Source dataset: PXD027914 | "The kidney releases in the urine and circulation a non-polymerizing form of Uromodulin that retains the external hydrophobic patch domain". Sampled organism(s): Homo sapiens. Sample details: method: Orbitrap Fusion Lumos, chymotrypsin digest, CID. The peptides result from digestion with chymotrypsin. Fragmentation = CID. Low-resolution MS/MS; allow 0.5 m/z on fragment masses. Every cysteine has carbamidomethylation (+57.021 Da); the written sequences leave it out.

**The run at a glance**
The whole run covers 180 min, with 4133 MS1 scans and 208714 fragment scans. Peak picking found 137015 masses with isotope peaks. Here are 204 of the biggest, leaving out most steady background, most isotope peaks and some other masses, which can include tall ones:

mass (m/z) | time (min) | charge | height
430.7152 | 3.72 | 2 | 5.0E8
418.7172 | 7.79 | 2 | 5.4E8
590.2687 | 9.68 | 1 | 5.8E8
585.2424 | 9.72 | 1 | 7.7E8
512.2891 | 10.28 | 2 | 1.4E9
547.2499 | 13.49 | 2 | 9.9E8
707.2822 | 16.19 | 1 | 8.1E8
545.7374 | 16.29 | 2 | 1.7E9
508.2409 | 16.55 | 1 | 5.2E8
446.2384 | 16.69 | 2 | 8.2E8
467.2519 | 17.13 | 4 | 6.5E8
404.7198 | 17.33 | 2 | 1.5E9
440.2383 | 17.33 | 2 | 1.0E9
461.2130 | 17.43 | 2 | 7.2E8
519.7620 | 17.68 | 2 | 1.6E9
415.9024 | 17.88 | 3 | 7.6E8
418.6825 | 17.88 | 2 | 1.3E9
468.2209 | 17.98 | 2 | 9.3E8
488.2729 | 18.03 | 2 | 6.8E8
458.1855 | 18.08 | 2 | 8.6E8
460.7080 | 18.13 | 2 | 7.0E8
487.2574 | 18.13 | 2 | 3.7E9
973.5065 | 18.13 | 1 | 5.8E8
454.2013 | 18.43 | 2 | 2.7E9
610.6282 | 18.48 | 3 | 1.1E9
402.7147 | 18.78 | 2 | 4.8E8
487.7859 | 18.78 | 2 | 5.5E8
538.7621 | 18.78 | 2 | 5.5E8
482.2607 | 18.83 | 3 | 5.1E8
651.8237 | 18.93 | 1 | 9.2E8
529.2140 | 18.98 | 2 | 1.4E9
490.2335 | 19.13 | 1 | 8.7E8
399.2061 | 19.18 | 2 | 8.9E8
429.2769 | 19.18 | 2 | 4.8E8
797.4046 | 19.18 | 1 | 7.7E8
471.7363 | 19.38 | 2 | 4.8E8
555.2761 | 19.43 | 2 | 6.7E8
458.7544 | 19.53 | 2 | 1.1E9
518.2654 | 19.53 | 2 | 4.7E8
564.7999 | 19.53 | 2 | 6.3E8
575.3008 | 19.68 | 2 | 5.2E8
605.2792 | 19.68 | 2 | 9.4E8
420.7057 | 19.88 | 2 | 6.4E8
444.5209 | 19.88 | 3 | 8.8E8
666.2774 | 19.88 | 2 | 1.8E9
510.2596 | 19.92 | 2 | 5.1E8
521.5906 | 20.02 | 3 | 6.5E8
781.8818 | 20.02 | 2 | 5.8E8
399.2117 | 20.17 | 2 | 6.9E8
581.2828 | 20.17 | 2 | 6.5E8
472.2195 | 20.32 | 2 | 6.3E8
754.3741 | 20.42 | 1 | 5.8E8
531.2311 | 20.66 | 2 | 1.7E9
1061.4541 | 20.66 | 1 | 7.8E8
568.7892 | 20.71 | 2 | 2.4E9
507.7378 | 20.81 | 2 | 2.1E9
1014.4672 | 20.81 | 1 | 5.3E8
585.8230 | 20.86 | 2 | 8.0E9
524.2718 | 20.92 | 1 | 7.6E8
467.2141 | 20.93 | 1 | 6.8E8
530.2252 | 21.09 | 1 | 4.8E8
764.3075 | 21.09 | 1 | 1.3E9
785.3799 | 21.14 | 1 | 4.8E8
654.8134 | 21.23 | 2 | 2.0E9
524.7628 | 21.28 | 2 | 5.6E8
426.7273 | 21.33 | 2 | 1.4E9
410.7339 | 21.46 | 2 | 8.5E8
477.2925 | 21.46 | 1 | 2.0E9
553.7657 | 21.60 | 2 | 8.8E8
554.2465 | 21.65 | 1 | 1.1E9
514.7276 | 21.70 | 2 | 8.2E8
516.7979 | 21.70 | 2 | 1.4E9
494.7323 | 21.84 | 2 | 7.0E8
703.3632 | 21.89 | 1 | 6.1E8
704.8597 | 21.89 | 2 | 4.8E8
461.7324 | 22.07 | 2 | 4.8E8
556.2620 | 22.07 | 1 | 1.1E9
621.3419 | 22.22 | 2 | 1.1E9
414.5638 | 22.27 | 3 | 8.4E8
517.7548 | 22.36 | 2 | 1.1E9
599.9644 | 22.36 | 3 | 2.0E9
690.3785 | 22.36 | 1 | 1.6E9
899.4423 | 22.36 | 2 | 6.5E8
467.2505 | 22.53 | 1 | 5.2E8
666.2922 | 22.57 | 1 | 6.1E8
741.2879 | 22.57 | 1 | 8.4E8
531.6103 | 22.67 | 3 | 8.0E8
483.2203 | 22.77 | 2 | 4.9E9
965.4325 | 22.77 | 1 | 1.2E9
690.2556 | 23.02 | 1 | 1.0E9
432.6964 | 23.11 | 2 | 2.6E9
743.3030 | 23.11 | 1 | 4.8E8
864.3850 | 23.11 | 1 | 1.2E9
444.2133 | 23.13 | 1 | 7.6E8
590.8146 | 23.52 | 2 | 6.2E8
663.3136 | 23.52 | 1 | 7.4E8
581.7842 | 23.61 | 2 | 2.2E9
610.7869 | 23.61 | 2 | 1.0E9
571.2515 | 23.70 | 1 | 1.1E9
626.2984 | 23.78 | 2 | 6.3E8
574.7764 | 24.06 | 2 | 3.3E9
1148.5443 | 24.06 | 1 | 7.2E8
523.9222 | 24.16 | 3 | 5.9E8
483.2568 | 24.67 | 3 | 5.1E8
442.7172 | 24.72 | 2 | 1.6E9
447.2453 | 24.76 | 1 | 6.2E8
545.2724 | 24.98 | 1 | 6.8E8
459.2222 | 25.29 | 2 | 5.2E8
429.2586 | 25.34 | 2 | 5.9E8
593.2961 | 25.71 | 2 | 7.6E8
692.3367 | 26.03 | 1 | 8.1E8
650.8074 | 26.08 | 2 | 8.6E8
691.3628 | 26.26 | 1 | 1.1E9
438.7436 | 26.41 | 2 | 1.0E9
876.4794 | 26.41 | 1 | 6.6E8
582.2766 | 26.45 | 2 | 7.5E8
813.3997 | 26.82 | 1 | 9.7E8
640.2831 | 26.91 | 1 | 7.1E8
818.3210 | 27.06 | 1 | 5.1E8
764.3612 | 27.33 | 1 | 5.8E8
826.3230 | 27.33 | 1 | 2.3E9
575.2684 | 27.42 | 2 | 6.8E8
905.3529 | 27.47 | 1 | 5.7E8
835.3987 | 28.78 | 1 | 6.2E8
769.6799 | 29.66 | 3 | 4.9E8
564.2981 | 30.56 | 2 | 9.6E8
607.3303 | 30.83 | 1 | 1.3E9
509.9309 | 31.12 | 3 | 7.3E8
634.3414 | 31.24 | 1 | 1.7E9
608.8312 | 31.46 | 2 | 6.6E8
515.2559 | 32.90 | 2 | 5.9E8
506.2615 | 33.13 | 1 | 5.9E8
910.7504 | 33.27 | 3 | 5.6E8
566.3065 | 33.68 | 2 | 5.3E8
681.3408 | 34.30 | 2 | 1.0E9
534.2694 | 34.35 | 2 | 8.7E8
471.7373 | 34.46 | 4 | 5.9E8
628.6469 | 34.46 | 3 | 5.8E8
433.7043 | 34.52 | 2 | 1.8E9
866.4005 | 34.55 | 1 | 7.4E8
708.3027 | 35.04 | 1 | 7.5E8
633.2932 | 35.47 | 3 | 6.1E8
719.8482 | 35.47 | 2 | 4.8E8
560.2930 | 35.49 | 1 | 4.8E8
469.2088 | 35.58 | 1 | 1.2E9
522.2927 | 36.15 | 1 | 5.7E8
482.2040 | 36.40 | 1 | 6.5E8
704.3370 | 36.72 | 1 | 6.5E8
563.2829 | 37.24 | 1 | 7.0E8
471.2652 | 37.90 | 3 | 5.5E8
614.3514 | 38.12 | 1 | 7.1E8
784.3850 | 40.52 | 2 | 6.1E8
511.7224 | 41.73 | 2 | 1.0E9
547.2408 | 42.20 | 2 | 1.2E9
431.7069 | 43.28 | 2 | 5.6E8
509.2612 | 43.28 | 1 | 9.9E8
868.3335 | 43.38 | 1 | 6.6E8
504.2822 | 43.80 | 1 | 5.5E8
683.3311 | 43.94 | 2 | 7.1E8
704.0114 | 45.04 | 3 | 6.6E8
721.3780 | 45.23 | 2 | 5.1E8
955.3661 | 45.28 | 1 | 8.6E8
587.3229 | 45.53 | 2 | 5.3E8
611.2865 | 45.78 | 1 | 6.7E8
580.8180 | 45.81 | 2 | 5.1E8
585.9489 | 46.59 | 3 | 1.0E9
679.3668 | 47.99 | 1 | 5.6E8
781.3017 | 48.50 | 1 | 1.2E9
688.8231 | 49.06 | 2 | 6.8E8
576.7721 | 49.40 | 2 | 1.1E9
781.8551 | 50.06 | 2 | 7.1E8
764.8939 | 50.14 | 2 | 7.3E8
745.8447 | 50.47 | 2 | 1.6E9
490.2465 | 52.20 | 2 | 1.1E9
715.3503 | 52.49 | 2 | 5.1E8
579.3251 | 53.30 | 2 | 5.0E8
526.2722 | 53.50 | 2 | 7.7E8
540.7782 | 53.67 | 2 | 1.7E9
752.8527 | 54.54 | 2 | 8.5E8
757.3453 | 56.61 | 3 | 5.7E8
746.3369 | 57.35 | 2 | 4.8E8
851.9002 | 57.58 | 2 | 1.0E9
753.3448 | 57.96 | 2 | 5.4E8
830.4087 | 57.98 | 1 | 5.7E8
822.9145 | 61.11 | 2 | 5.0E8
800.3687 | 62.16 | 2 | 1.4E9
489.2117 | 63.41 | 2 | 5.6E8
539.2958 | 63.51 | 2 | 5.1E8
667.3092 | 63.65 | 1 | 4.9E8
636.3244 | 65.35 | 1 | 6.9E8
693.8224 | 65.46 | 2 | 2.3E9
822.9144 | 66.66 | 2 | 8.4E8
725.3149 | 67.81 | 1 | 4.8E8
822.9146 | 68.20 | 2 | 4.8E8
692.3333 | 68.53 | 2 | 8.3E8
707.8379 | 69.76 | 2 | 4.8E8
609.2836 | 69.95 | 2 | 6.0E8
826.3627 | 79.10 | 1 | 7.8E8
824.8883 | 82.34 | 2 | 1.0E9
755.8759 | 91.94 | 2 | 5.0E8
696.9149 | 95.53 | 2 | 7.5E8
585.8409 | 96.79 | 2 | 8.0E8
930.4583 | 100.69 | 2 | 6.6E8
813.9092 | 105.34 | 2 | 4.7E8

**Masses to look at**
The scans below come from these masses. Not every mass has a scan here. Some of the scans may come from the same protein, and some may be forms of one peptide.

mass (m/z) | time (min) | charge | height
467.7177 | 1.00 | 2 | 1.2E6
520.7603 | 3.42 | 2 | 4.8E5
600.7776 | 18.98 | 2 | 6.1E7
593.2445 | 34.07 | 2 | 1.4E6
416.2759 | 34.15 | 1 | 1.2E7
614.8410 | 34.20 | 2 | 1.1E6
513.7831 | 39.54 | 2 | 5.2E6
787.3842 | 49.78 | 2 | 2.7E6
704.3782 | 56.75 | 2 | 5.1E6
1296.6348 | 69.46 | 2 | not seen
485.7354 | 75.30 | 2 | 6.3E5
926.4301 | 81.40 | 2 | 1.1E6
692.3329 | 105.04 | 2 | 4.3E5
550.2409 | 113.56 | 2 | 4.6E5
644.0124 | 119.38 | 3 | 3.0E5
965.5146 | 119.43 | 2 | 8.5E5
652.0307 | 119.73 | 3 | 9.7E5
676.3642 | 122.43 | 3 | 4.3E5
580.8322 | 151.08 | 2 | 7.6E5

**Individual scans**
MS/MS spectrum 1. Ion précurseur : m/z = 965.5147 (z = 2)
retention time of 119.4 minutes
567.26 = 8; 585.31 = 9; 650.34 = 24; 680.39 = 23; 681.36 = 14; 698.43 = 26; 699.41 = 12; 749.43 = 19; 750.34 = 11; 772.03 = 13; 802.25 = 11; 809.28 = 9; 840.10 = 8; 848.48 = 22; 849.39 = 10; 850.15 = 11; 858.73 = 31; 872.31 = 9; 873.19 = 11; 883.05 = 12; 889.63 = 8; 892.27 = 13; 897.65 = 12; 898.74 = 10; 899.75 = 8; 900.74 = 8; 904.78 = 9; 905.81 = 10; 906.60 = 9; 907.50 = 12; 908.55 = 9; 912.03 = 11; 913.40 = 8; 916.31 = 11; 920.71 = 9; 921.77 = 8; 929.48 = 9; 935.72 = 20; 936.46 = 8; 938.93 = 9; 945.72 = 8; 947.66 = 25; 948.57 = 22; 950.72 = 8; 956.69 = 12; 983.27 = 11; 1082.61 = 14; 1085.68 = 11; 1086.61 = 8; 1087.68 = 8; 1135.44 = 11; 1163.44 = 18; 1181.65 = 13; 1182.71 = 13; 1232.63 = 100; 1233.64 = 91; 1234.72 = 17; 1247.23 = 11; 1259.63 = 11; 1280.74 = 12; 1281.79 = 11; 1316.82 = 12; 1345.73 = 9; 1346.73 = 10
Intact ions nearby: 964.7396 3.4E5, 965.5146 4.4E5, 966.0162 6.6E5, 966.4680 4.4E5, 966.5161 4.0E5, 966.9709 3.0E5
Fragment matches:
| m/z | ion |
|---|---|
| 1232.63 | y12 |
| 1233.64 | y12 iso1 |
| 858.73 | y16^2 |
| 698.43 | b6 |
| 947.66 | y9 |
| 650.34 | y6 |
| 680.39 | b6-H2O |
| 848.48 | y8 |
| 749.43 | y7 |
| 1082.61 | b10 |
| 1181.65 | b11 |
| 1280.74 | b12 |
| 956.69 | parent-H2O^2 |
| 699.41 | b6 iso1 |
| 1281.79 | b12 iso1 |
| 750.34 | y7 iso1 |
| 1135.44 | y11 |
| 849.39 | y8 iso1 |
| 1345.73 | y13 |
| 585.31 | b5 |
| 929.48 | y9-H2O |
| 567.26 | b5-H2O |
Peptide: TILEQIPGMVVVADKTSE
Probability correct: 0.99

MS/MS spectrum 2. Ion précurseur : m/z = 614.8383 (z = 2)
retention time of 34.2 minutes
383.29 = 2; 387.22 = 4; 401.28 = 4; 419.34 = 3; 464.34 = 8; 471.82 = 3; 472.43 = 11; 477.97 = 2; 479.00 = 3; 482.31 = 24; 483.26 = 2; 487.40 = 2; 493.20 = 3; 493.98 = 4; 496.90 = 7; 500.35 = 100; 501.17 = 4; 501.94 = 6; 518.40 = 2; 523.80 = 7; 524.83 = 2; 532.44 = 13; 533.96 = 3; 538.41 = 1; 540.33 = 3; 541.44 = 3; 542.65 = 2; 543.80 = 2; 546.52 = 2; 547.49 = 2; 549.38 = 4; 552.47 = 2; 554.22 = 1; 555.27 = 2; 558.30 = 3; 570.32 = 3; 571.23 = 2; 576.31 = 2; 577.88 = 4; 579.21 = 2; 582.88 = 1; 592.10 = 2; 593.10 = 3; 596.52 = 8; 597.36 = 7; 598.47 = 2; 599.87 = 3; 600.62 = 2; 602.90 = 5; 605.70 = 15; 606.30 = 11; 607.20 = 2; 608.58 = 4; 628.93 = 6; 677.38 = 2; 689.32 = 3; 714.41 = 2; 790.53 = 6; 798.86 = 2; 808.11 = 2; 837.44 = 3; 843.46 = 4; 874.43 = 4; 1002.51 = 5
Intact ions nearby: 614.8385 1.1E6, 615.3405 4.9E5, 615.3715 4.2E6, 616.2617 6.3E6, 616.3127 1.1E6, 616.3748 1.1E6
Fragment matches:
| m/z | ion |
|---|---|
| 605.70 | parent-H2O^2 |
| 532.44 | b10^2 |
| 790.53 | b7 |
| 1002.51 | y9 |
| 874.43 | y8 |
| 540.33 | b5 |
| 689.32 | y6 |
| 677.38 | b6 |
Peptide: LIKGQHLSDAF
Probability correct: 0.99

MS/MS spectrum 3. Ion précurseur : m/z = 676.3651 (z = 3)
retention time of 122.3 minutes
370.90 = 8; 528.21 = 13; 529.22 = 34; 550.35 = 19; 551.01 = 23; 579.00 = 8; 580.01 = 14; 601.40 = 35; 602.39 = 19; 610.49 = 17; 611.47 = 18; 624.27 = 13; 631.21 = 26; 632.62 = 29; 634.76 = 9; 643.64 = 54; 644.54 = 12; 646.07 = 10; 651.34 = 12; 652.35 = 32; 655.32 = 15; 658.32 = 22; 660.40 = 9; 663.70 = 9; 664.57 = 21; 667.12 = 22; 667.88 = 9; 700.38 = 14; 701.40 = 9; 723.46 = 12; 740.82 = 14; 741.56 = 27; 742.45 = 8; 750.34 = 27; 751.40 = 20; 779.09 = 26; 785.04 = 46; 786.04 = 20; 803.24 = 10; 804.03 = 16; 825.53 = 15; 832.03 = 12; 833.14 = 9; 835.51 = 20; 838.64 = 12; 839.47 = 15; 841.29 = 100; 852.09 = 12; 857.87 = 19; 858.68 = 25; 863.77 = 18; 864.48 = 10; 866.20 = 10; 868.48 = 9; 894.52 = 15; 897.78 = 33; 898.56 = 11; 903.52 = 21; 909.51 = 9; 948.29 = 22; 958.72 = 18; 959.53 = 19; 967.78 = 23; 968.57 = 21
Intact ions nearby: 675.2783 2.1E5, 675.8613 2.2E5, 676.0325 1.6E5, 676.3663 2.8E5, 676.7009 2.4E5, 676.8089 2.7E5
Fragment matches:
| m/z | ion |
|---|---|
| 643.64 | b11^2 |
| 785.04 | b14^2 |
| 897.78 | b16^2 |
| 741.56 | y7 or b13^2 |
| 948.29 | b17^2 |
| 839.47 | b7 |
| 370.90 | b6^2 |
| 579.00 | b10^2 |
Peptide: HKVMFPVFLGEPVSPQTL at M+1
Probability correct: 0.85
Other contenders: HKVMFPVFLGEPVSPQ[+0.9840]TL, 0.10
A deamidated peptide is hard to tell from a heavier isotope of the unmodified one.

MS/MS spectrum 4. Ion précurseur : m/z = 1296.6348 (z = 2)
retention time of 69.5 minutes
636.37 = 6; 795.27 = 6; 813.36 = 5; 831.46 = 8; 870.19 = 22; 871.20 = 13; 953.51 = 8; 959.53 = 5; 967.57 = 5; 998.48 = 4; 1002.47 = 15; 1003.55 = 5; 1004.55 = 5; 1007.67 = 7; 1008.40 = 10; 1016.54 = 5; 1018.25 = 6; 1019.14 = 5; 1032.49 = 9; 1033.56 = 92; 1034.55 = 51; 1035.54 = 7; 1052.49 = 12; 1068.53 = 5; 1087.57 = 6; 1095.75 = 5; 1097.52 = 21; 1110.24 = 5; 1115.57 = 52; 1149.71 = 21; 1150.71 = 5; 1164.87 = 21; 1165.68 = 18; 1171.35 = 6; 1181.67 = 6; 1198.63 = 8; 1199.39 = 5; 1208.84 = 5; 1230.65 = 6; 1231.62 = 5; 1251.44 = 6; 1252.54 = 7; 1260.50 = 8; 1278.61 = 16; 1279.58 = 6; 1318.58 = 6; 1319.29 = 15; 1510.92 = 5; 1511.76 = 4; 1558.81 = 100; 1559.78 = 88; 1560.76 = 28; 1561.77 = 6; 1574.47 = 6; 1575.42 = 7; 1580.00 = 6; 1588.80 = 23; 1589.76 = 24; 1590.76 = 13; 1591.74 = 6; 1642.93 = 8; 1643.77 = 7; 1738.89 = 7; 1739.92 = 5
Fragment matches: no assignments
Peptide: unidentified

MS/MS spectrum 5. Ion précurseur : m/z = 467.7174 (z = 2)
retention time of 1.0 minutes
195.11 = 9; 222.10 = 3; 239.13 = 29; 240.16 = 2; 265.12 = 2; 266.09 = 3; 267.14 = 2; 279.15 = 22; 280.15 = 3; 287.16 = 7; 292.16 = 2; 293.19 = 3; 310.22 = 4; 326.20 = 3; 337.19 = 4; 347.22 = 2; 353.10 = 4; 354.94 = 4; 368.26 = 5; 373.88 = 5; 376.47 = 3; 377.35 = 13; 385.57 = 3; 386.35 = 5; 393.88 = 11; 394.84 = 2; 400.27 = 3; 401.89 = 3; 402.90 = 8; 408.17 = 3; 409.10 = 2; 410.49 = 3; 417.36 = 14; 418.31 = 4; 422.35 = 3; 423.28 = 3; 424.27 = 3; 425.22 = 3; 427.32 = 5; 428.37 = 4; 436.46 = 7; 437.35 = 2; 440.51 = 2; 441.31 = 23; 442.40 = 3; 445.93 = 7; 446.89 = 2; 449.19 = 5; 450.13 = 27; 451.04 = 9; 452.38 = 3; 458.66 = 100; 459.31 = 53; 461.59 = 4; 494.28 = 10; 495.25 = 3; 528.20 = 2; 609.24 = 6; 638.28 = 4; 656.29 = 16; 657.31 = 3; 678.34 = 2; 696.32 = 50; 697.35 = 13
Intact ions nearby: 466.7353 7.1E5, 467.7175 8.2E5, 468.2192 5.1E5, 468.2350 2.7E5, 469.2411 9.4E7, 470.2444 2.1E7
Fragment matches:
| m/z | ion |
|---|---|
| 458.66 | parent-H2O^2 |
| 696.32 | y6 |
| 239.13 | b2 |
| 441.31 | b4 |
| 279.15 | y2 |
| 656.29 | b6 |
| 417.36 | y7^2 |
| 697.35 | y6 iso1 |
| 377.35 | b7^2 |
| 494.28 | y4 |
| 609.24 | y5 |
| 638.28 | b6-H2O |
| 326.20 | b3 |
| 657.31 | b6 iso1 |
| 442.40 | b4 iso1 |
| 495.25 | y4 iso1 |
| 528.20 | b5 |
| 678.34 | y6-H2O |
Peptide: THSDSKPY
Probability correct: 0.99

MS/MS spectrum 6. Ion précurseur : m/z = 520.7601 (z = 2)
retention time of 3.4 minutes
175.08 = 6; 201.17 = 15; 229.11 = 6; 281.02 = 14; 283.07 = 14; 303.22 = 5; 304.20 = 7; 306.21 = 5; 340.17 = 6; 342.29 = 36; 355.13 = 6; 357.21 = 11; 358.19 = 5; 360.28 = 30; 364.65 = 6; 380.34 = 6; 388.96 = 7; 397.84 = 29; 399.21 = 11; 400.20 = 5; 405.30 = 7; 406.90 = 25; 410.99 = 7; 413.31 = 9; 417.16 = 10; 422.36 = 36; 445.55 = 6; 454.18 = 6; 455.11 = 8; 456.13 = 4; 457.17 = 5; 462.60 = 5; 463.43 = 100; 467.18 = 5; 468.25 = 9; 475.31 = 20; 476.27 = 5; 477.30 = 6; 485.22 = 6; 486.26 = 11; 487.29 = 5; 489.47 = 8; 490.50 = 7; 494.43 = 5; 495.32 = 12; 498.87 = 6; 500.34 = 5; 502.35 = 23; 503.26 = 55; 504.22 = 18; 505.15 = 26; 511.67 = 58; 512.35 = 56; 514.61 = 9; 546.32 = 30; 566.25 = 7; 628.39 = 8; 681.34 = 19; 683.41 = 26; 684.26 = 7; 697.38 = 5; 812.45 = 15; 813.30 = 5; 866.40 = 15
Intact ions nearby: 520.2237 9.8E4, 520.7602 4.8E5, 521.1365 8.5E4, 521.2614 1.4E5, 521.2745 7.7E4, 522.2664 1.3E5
Fragment matches:
| m/z | ion |
|---|---|
| 463.43 | y8^2 |
| 511.67 | parent-H2O^2 |
| 342.29 | y3-H2O or y6^2 |
| 360.28 | y3 |
| 546.32 | y5 |
| 397.84 | y7-H2O^2 |
| 683.41 | y6 |
| 406.90 | y7^2 |
| 475.31 | y4 |
| 681.34 | b6 |
| 812.45 | y7 |
| 866.40 | b8 |
| 201.17 | a2 |
| 495.32 | b4 |
| 566.25 | b5 |
| 684.26 | y6 iso1 |
| 340.17 | b3-H2O |
| 175.08 | y1 |
| 477.30 | b4-H2O |
| 229.11 | b2 |
| 303.22 | y2 |
| 358.19 | b3 |
| 813.30 | y7 iso1 |
| 476.27 | y4 iso1 |
Peptide: DIEHADGKR
Probability correct: 0.99

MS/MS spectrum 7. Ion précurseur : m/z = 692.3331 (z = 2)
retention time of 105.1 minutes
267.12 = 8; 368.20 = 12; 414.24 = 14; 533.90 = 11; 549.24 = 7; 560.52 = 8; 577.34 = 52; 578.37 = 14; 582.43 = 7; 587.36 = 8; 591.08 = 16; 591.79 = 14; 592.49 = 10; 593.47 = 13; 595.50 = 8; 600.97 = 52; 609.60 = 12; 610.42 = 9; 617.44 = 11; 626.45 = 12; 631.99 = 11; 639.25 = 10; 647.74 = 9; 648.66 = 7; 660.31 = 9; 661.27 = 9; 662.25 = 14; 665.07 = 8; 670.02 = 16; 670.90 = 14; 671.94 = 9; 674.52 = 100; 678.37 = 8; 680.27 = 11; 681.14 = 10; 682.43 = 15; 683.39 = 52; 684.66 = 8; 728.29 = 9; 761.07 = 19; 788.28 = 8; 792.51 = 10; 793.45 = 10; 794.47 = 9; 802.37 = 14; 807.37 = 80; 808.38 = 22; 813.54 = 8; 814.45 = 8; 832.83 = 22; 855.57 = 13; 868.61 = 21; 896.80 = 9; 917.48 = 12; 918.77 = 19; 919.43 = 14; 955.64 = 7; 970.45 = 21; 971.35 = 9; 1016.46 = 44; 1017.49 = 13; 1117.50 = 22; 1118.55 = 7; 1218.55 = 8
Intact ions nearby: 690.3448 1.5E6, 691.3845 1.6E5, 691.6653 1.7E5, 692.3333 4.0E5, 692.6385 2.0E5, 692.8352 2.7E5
Fragment matches:
| m/z | ion |
|---|---|
| 674.52 | b5 |
| 807.37 | y7 |
| 683.39 | parent-H2O^2 |
| 577.34 | b4 |
| 1016.46 | b8 |
| 808.38 | y7 iso1 |
| 1117.50 | b9 |
| 970.45 | y8 |
| 414.24 | b3 |
| 802.37 | b6 |
| 578.37 | b4 iso1 |
| 1017.49 | b8 iso1 |
| 368.20 | y3 |
| 917.48 | b7 |
| 971.35 | y8 iso1 |
| 1218.55 | b10 |
| 267.12 | y2 |
| 1118.55 | b9 iso1 |
| 549.24 | a4 |
| 582.43 | y5 |
Peptide: WVQYPQDVTTF
Probability correct: 0.99

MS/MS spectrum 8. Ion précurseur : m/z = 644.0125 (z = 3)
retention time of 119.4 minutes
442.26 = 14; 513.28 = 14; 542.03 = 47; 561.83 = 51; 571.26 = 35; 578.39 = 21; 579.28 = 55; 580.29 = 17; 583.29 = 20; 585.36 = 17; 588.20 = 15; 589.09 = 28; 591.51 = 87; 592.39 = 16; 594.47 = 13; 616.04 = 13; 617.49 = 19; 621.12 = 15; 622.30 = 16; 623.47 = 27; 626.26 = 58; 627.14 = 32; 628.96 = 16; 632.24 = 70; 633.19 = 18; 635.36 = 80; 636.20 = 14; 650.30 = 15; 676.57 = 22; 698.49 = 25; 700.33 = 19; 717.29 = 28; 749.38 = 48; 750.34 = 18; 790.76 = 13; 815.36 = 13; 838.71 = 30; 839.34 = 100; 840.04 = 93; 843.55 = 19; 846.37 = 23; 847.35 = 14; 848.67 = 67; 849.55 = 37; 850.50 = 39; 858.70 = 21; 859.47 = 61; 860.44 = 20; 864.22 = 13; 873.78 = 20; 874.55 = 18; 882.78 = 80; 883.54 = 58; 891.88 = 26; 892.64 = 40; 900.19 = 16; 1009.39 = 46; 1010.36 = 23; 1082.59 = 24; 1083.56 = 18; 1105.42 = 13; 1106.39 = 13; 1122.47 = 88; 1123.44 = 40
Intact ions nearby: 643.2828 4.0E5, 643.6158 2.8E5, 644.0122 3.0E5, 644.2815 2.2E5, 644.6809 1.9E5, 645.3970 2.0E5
The same neutral mass as scan 1, in a different charge state and at about the same time. The peaks in common include scan 1's b5, b6, b10, y6, y7 and y16^2.
Fragment matches:
| m/z | ion |
|---|---|
| 591.51 | b11^2 |
| 848.67 | b16^2 or y8 |
| 579.28 | y5 |
| 749.38 | y7 |
| 542.03 | b10^2 |
| 891.88 | b17^2 |
| 698.49 | b6 |
| 1082.59 | b10 |
| 676.57 | b13^2 |
| 858.70 | y16^2 |
| 750.34 | y7 iso1 |
| 1083.56 | b10 iso1 |
| 580.29 | y5 iso1 |
| 585.36 | b5 |
| 650.30 | y6 |
Peptide: TILEQIPGMVVVADKTSE
Probability correct: 0.90

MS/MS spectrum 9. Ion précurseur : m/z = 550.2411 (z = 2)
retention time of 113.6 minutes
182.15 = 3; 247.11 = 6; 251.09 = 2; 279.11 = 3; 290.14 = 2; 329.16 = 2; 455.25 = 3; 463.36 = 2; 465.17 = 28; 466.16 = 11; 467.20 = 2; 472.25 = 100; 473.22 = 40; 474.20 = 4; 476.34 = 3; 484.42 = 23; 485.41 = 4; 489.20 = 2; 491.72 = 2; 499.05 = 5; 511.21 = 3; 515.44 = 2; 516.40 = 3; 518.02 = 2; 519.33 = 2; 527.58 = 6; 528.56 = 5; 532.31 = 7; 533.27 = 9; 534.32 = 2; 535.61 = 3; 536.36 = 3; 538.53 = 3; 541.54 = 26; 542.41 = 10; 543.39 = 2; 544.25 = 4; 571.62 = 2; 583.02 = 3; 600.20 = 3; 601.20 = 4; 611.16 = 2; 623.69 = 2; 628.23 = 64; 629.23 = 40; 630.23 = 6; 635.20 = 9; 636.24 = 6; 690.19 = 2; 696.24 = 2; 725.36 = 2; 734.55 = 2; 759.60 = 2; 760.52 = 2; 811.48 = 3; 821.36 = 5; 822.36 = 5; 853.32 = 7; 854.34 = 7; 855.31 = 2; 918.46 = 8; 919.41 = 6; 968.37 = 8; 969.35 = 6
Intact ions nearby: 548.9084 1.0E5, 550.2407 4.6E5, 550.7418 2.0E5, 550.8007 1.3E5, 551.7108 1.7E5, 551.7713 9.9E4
Fragment matches:
| m/z | ion |
|---|---|
| 472.25 | y4 |
| 628.23 | b4 |
| 473.22 | y4 iso1 |
| 465.17 | b3 |
| 541.54 | parent-H2O^2 |
| 466.16 | b3 iso1 |
| 635.20 | y5 |
| 968.37 | b7 |
| 853.32 | b6 |
| 247.11 | y2 |
| 969.35 | b7 iso1 |
| 821.36 | y6 |
| 455.25 | y4-NH3 |
| 600.20 | a4 |
| 279.11 | b2 |
| 251.09 | a2 |
| 725.36 | b5 |
Peptide: DYWYPQDL
Probability correct: 0.99

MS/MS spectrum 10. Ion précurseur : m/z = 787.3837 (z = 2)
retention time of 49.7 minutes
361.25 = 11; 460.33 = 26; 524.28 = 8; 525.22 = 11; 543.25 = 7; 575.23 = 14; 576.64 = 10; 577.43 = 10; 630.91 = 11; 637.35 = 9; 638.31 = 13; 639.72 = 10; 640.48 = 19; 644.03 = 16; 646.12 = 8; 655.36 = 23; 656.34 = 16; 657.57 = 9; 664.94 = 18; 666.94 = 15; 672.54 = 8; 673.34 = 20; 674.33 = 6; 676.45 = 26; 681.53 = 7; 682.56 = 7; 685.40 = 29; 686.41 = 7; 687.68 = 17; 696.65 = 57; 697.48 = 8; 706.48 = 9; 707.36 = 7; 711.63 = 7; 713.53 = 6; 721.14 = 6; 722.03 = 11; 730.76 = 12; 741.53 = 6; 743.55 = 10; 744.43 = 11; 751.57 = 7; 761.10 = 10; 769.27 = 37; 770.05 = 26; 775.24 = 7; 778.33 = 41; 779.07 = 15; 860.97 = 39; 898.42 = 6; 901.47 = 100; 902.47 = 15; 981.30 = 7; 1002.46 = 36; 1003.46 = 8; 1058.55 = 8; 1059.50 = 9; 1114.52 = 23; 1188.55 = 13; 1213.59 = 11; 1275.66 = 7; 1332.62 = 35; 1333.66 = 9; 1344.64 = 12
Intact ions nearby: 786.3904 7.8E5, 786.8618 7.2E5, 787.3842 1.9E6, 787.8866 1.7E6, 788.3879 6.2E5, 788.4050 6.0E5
Fragment matches:
| m/z | ion |
|---|---|
| 901.47 | y7 |
| 778.33 | parent-H2O^2 |
| 1002.46 | y8 |
| 1332.62 | y12 |
| 685.40 | b13^2 |
| 460.33 | y3 |
| 1114.52 | b11 |
| 655.36 | b7-H2O |
| 673.34 | b7 |
| 666.94 | y12^2 |
| 902.47 | y7 iso1 |
| 575.23 | y4 |
| 1188.55 | y10 |
| 638.31 | y11^2 |
| 730.76 | y13^2 |
| 361.25 | y2 |
| 722.03 | y13-H2O^2 |
| 1213.59 | b12 |
| 1333.66 | y12 iso1 |
| 1003.46 | y8 iso1 |
| 1275.66 | y11 |
| 898.42 | b9 |
| 674.33 | b7 iso1 |
Peptide: LQGSGETPQTDVRW
Probability correct: 0.99

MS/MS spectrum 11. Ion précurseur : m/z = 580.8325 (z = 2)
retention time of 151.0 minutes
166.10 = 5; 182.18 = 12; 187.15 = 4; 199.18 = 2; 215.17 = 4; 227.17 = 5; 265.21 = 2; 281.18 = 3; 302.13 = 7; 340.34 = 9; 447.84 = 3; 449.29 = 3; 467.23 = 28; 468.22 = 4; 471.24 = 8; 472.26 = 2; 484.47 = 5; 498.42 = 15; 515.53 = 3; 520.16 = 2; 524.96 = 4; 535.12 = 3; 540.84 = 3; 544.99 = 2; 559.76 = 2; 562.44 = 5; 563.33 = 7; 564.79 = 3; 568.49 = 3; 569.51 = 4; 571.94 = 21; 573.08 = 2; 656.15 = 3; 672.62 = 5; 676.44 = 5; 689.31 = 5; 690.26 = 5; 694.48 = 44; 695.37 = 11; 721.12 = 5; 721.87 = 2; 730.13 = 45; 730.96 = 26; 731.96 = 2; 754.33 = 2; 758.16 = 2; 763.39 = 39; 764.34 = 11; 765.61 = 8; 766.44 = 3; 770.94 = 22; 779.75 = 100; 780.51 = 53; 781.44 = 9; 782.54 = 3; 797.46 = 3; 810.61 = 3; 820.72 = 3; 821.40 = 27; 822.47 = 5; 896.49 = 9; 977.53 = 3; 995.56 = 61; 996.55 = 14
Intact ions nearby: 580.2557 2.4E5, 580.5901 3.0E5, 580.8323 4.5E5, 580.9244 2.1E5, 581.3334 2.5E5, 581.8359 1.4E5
Fragment matches:
| m/z | ion |
|---|---|
| 995.56 | b10 |
| 694.48 | b7 |
| 763.39 | b8-H2O |
| 467.23 | y4 |
| 821.40 | y8 |
| 571.94 | parent-H2O^2 |
| 996.55 | b10 iso1 |
| 764.34 | y7 |
| 695.37 | b7 iso1 |
| 340.34 | b3 |
| 896.49 | b9 |
| 563.33 | b6-H2O |
| 227.17 | b2 |
| 822.47 | y8 iso1 |
| 676.44 | b7-H2O |
| 166.10 | y1 |
| 468.22 | y4 iso1 |
| 977.53 | b10-H2O |
| 449.29 | y4-H2O |
| 265.21 | y2 |
| 199.18 | a2 |
Peptide: LLLGPSISDVF
Probability correct: 0.99

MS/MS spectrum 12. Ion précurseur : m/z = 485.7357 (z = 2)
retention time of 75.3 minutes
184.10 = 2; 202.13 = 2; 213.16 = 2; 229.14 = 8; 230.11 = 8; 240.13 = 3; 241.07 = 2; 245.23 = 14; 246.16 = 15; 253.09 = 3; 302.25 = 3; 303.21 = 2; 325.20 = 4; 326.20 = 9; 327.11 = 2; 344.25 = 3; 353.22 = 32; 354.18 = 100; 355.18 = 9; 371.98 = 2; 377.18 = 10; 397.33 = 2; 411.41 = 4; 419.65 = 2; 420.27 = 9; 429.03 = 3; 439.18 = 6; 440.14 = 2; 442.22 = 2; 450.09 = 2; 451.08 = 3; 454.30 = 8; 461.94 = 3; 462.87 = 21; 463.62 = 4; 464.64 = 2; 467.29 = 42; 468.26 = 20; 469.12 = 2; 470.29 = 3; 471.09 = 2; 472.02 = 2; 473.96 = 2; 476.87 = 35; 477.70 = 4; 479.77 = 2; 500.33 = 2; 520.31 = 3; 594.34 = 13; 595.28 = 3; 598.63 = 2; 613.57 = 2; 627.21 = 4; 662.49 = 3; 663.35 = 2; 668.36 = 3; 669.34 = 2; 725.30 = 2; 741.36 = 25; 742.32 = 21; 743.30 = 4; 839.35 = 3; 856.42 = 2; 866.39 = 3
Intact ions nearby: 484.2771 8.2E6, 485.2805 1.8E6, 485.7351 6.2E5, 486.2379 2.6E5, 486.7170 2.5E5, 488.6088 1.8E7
Fragment matches:
| m/z | ion |
|---|---|
| 476.87 | parent-H2O^2 |
| 741.36 | y6 |
| 742.32 | b6 |
| 594.34 | y5 |
| 377.18 | b3 |
| 326.20 | y3-H2O |
| 230.11 | b2 |
| 229.14 | y2 |
| 743.30 | b6 iso1 |
| 627.21 | b5 |
| 344.25 | y3 |
| 839.35 | b7 |
| 595.28 | y5 iso1 |
| 856.42 | y7 |
| 202.13 | a2 |
Peptide: NDFLHDPL
Probability correct: 0.98

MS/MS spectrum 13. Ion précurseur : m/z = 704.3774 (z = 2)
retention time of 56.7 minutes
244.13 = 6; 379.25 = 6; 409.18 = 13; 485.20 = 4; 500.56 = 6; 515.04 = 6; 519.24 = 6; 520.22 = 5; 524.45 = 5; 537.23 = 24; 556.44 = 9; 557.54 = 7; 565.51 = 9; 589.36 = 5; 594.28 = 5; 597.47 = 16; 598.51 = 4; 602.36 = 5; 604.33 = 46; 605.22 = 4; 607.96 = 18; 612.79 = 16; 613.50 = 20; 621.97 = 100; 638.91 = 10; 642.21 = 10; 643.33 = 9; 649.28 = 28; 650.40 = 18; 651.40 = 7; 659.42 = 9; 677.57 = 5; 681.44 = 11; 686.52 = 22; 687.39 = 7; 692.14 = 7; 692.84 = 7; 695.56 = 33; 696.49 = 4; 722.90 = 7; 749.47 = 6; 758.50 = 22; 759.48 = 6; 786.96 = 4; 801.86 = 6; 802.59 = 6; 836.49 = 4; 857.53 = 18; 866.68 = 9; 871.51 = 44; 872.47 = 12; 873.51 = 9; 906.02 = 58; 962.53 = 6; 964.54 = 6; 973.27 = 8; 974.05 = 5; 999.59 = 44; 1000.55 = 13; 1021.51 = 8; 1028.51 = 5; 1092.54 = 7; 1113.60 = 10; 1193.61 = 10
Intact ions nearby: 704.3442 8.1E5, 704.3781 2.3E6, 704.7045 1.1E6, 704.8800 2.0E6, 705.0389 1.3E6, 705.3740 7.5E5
Fragment matches:
| m/z | ion |
|---|---|
| 621.97 | b12^2 |
| 871.51 | b9 |
| 999.59 | b10 |
| 695.56 | parent-H2O^2 |
| 537.23 | y4 |
| 758.50 | b8 |
| 597.47 | y11^2 |
| 1000.55 | b10 iso1 |
| 409.18 | y3 |
| 872.47 | b9 iso1 |
| 1193.61 | y11 |
| 1113.60 | b11 |
| 659.42 | b7 |
| 1021.51 | y9 |
| 1092.54 | y10 |
| 759.48 | b8 iso1 |
| 519.24 | y4-H2O |
| 964.54 | y8 |
| 749.47 | y6 |
Peptide: TITAGSKVIQNEF
Probability correct: 0.98

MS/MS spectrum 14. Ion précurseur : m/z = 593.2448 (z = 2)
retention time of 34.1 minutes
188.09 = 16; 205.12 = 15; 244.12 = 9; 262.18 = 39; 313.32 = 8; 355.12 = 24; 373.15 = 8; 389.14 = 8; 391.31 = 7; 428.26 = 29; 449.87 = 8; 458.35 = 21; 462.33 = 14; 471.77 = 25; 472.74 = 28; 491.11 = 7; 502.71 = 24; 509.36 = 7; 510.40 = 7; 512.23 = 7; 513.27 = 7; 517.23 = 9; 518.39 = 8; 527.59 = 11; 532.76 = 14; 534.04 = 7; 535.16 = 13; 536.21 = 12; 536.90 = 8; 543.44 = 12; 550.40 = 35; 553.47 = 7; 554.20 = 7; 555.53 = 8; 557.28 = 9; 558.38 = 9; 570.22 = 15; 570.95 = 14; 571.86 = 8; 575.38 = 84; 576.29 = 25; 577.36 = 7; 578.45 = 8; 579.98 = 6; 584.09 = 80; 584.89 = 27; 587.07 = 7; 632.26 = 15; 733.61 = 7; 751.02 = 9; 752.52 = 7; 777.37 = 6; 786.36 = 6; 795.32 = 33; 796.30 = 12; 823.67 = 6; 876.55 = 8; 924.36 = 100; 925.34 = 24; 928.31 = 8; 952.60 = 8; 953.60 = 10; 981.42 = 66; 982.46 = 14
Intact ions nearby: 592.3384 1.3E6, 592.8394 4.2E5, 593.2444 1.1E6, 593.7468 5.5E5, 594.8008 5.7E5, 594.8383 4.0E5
Fragment matches:
| m/z | ion |
|---|---|
| 924.36 | b8 |
| 584.09 | parent-H2O^2 |
| 981.42 | b9 |
| 262.18 | y2 |
| 795.32 | b7 |
| 355.12 | b3-H2O |
| 925.34 | b8 iso1 |
| 188.09 | y1-NH3 |
| 205.12 | y1 |
| 632.26 | b6 |
| 982.46 | b9 iso1 |
| 796.30 | b7 iso1 |
| 517.23 | b5 |
| 244.12 | y2-H2O |
| 928.31 | y8 |
| 391.31 | y3 |
| 554.20 | y4 |
| 777.37 | b7-H2O |
Peptide: TRDGSDYEGW
Probability correct: 0.99

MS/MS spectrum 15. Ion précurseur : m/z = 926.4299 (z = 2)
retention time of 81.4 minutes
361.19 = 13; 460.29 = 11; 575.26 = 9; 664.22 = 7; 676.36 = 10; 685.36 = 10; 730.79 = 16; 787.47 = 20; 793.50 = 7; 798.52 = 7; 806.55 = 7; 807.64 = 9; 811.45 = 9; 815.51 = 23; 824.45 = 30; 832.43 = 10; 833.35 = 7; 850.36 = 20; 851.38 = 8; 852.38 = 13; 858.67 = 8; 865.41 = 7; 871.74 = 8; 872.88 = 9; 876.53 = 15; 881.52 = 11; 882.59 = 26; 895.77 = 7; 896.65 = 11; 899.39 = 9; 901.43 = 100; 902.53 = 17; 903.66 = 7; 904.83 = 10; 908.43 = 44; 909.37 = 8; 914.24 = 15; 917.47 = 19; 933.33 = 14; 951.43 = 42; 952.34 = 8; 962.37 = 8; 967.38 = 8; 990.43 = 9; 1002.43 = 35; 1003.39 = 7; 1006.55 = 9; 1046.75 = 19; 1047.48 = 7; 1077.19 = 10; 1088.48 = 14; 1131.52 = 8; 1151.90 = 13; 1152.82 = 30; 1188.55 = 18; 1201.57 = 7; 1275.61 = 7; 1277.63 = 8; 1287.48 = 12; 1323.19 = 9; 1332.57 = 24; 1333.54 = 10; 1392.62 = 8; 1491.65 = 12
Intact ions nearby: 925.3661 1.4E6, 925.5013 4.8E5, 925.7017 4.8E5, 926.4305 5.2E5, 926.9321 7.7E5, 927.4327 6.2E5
Relative to scan 10, this peptide measures about 278.09 Da heavier. Recurring here: scan 10's y3, y4, y7, y8, y10, y11, y12 and y13^2. Moved by the same mass, divided by the ion's charge: scan 10's b7 to 951.43 (b9 here), b11 to 1392.62 (b13 here), b12 to 1491.65 (b14 here), b13^2 to 824.45 (b15^2 here).
Fragment matches:
| m/z | ion |
|---|---|
| 901.43 | y7 |
| 951.43 | b9 |
| 1002.43 | y8 |
| 824.45 | b15^2 |
| 1332.57 | y12 |
| 850.36 | b8 |
| 917.47 | parent-H2O^2 |
| 1188.55 | y10 |
| 902.53 | y7 iso1 |
| 730.79 | y13^2 |
| 933.33 | b9-H2O |
| 361.19 | y2 |
| 1491.65 | b14 |
| 460.29 | y3 |
| 832.43 | b8-H2O |
| 1333.54 | y12 iso1 |
| 676.36 | y5 |
| 575.26 | y4 |
| 1131.52 | y9 |
| 952.34 | b9 iso1 |
| 1277.63 | b12 |
| 851.38 | b8 iso1 |
| 1392.62 | b13 |
| 1275.61 | y11 |
| 664.22 | b6 |
| 1003.39 | y8 iso1 |
Peptide: DYLQGSGETPQTDVRW
Probability correct: 0.99

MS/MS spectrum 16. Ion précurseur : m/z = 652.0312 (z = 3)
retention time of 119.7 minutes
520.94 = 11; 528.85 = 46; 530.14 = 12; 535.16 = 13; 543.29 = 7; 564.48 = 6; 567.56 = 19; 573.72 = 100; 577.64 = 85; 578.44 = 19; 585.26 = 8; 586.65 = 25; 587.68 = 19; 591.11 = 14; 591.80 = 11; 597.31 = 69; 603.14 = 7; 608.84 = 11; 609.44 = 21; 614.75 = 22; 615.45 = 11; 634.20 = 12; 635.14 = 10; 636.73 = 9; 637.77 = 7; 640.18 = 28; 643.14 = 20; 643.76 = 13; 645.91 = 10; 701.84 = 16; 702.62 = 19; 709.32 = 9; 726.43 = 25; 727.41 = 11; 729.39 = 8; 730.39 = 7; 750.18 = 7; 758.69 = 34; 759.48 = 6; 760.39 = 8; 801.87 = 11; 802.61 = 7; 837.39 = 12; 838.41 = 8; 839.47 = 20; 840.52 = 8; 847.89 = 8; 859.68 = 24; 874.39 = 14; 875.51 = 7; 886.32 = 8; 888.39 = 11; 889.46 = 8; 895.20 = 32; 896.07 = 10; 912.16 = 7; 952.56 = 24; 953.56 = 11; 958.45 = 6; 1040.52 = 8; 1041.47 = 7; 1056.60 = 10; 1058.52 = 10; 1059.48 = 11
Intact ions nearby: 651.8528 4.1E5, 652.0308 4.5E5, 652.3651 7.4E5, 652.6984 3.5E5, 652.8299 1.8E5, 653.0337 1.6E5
Fragment matches:
| m/z | ion |
|---|---|
| 573.72 | b15^3 |
| 597.31 | b16^3 |
| 758.69 | b13^2 |
| 895.20 | b16^2 |
| 726.43 | b6 |
| 952.56 | b8 |
| 859.68 | b15^2 |
| 614.75 | y11^2 |
| 839.47 | b7 |
| 701.84 | b12^2 |
| 874.39 | y8 |
| 953.56 | b8 iso1 |
| 801.87 | b14^2 |
| 727.41 | b6 iso1 |
| 840.52 | b7 iso1 |
| 875.51 | y8 iso1 |
Peptide: ELRIVDLIKGQHLSDAF
Probability correct: 0.99

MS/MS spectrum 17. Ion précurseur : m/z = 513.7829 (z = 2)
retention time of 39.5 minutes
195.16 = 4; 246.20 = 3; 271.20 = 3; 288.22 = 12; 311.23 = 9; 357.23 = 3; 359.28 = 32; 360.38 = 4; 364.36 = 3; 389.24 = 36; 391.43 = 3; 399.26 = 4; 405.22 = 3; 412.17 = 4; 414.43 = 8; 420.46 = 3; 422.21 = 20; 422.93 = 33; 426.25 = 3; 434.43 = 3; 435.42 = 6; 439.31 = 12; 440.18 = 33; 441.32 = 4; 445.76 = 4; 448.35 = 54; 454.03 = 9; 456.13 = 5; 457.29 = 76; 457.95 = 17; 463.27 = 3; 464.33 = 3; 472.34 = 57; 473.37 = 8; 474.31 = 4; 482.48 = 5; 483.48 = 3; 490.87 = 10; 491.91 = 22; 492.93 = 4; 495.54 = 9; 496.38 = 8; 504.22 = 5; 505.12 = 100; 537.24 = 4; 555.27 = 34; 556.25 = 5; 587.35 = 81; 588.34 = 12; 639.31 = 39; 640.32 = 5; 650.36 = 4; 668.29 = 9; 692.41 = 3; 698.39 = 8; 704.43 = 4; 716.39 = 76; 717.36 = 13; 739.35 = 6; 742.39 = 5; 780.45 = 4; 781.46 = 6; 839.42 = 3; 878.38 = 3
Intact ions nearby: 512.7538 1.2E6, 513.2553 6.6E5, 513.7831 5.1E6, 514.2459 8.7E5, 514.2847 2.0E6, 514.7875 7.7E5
Fragment matches:
| m/z | ion |
|---|---|
| 505.12 | parent-H2O^2 |
| 472.34 | y4 |
| 448.35 | b9^2 |
| 555.27 | b6 |
| 440.18 | b5-H2O |
| 359.28 | y3 |
| 288.22 | y2 |
| 668.29 | b7 |
| 473.37 | y4 iso1 |
| 739.35 | b8 |
| 556.25 | b6 iso1 |
| 537.24 | b6-H2O |
| 441.32 | b5-H2O iso1 |
| 650.36 | b7-H2O |
| 360.38 | y3 iso1 |
| 271.20 | y2-NH3 |
| 878.38 | b9-NH3 |
Peptide: VDADGPLARL
Probability correct: 0.85

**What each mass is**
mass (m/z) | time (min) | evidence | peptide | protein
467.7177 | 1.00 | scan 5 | THSDSKPY | GANAB
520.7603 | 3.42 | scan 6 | DIEHADGKR | GANAB
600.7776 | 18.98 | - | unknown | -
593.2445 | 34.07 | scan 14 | TRDGSDYEGW | GANAB
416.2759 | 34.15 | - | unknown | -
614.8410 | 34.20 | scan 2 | LIKGQHLSDAF | GSTT1
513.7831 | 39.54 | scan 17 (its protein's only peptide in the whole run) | VDADGPLARL | ADAM10 (rests on one peptide)
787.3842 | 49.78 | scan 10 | LQGSGETPQTDVRW | GANAB
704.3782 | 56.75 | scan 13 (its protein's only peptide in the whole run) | TITAGSKVIQNEF | FABP1 (rests on one peptide)
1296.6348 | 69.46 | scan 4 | unknown | -
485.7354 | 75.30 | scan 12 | NDFLHDPL | PLBD2
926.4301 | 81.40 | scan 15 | DYLQGSGETPQTDVRW | GANAB
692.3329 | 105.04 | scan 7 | WVQYPQDVTTF | GANAB
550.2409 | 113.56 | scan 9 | DYWYPQDL | GSTT1
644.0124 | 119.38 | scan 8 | TILEQIPGMVVVADKTSE | PLBD2
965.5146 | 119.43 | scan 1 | TILEQIPGMVVVADKTSE | PLBD2
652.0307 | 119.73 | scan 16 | ELRIVDLIKGQHLSDAF | GSTT1
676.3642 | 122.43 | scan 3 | HKVMFPVFLGEPVSPQTL at M+1 | GSTT1
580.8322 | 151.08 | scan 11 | LLLGPSISDVF | GANAB

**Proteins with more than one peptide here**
- Scans 1, 8 and 12: 2 peptides of Putative phospholipase B-like 2 (PLBD2, Q8NHP8). These scans cover residues 399-416 and 482-489 of its 589 residues.
- Scans 2, 3, 9 and 16: 4 peptides of Glutathione S-transferase theta-1 (GSTT1, P30711). These scans cover residues 29-45, 82-89 and 116-133 of its 240 residues.
- Scans 5, 6, 7, 10, 11, 14 and 15: 7 peptides of Neutral alpha-glucosidase AB (GANAB, Q14697). These scans cover residues 232-239, 340-355, 366-376, 429-437, 492-501 and 730-740 of its 944 residues.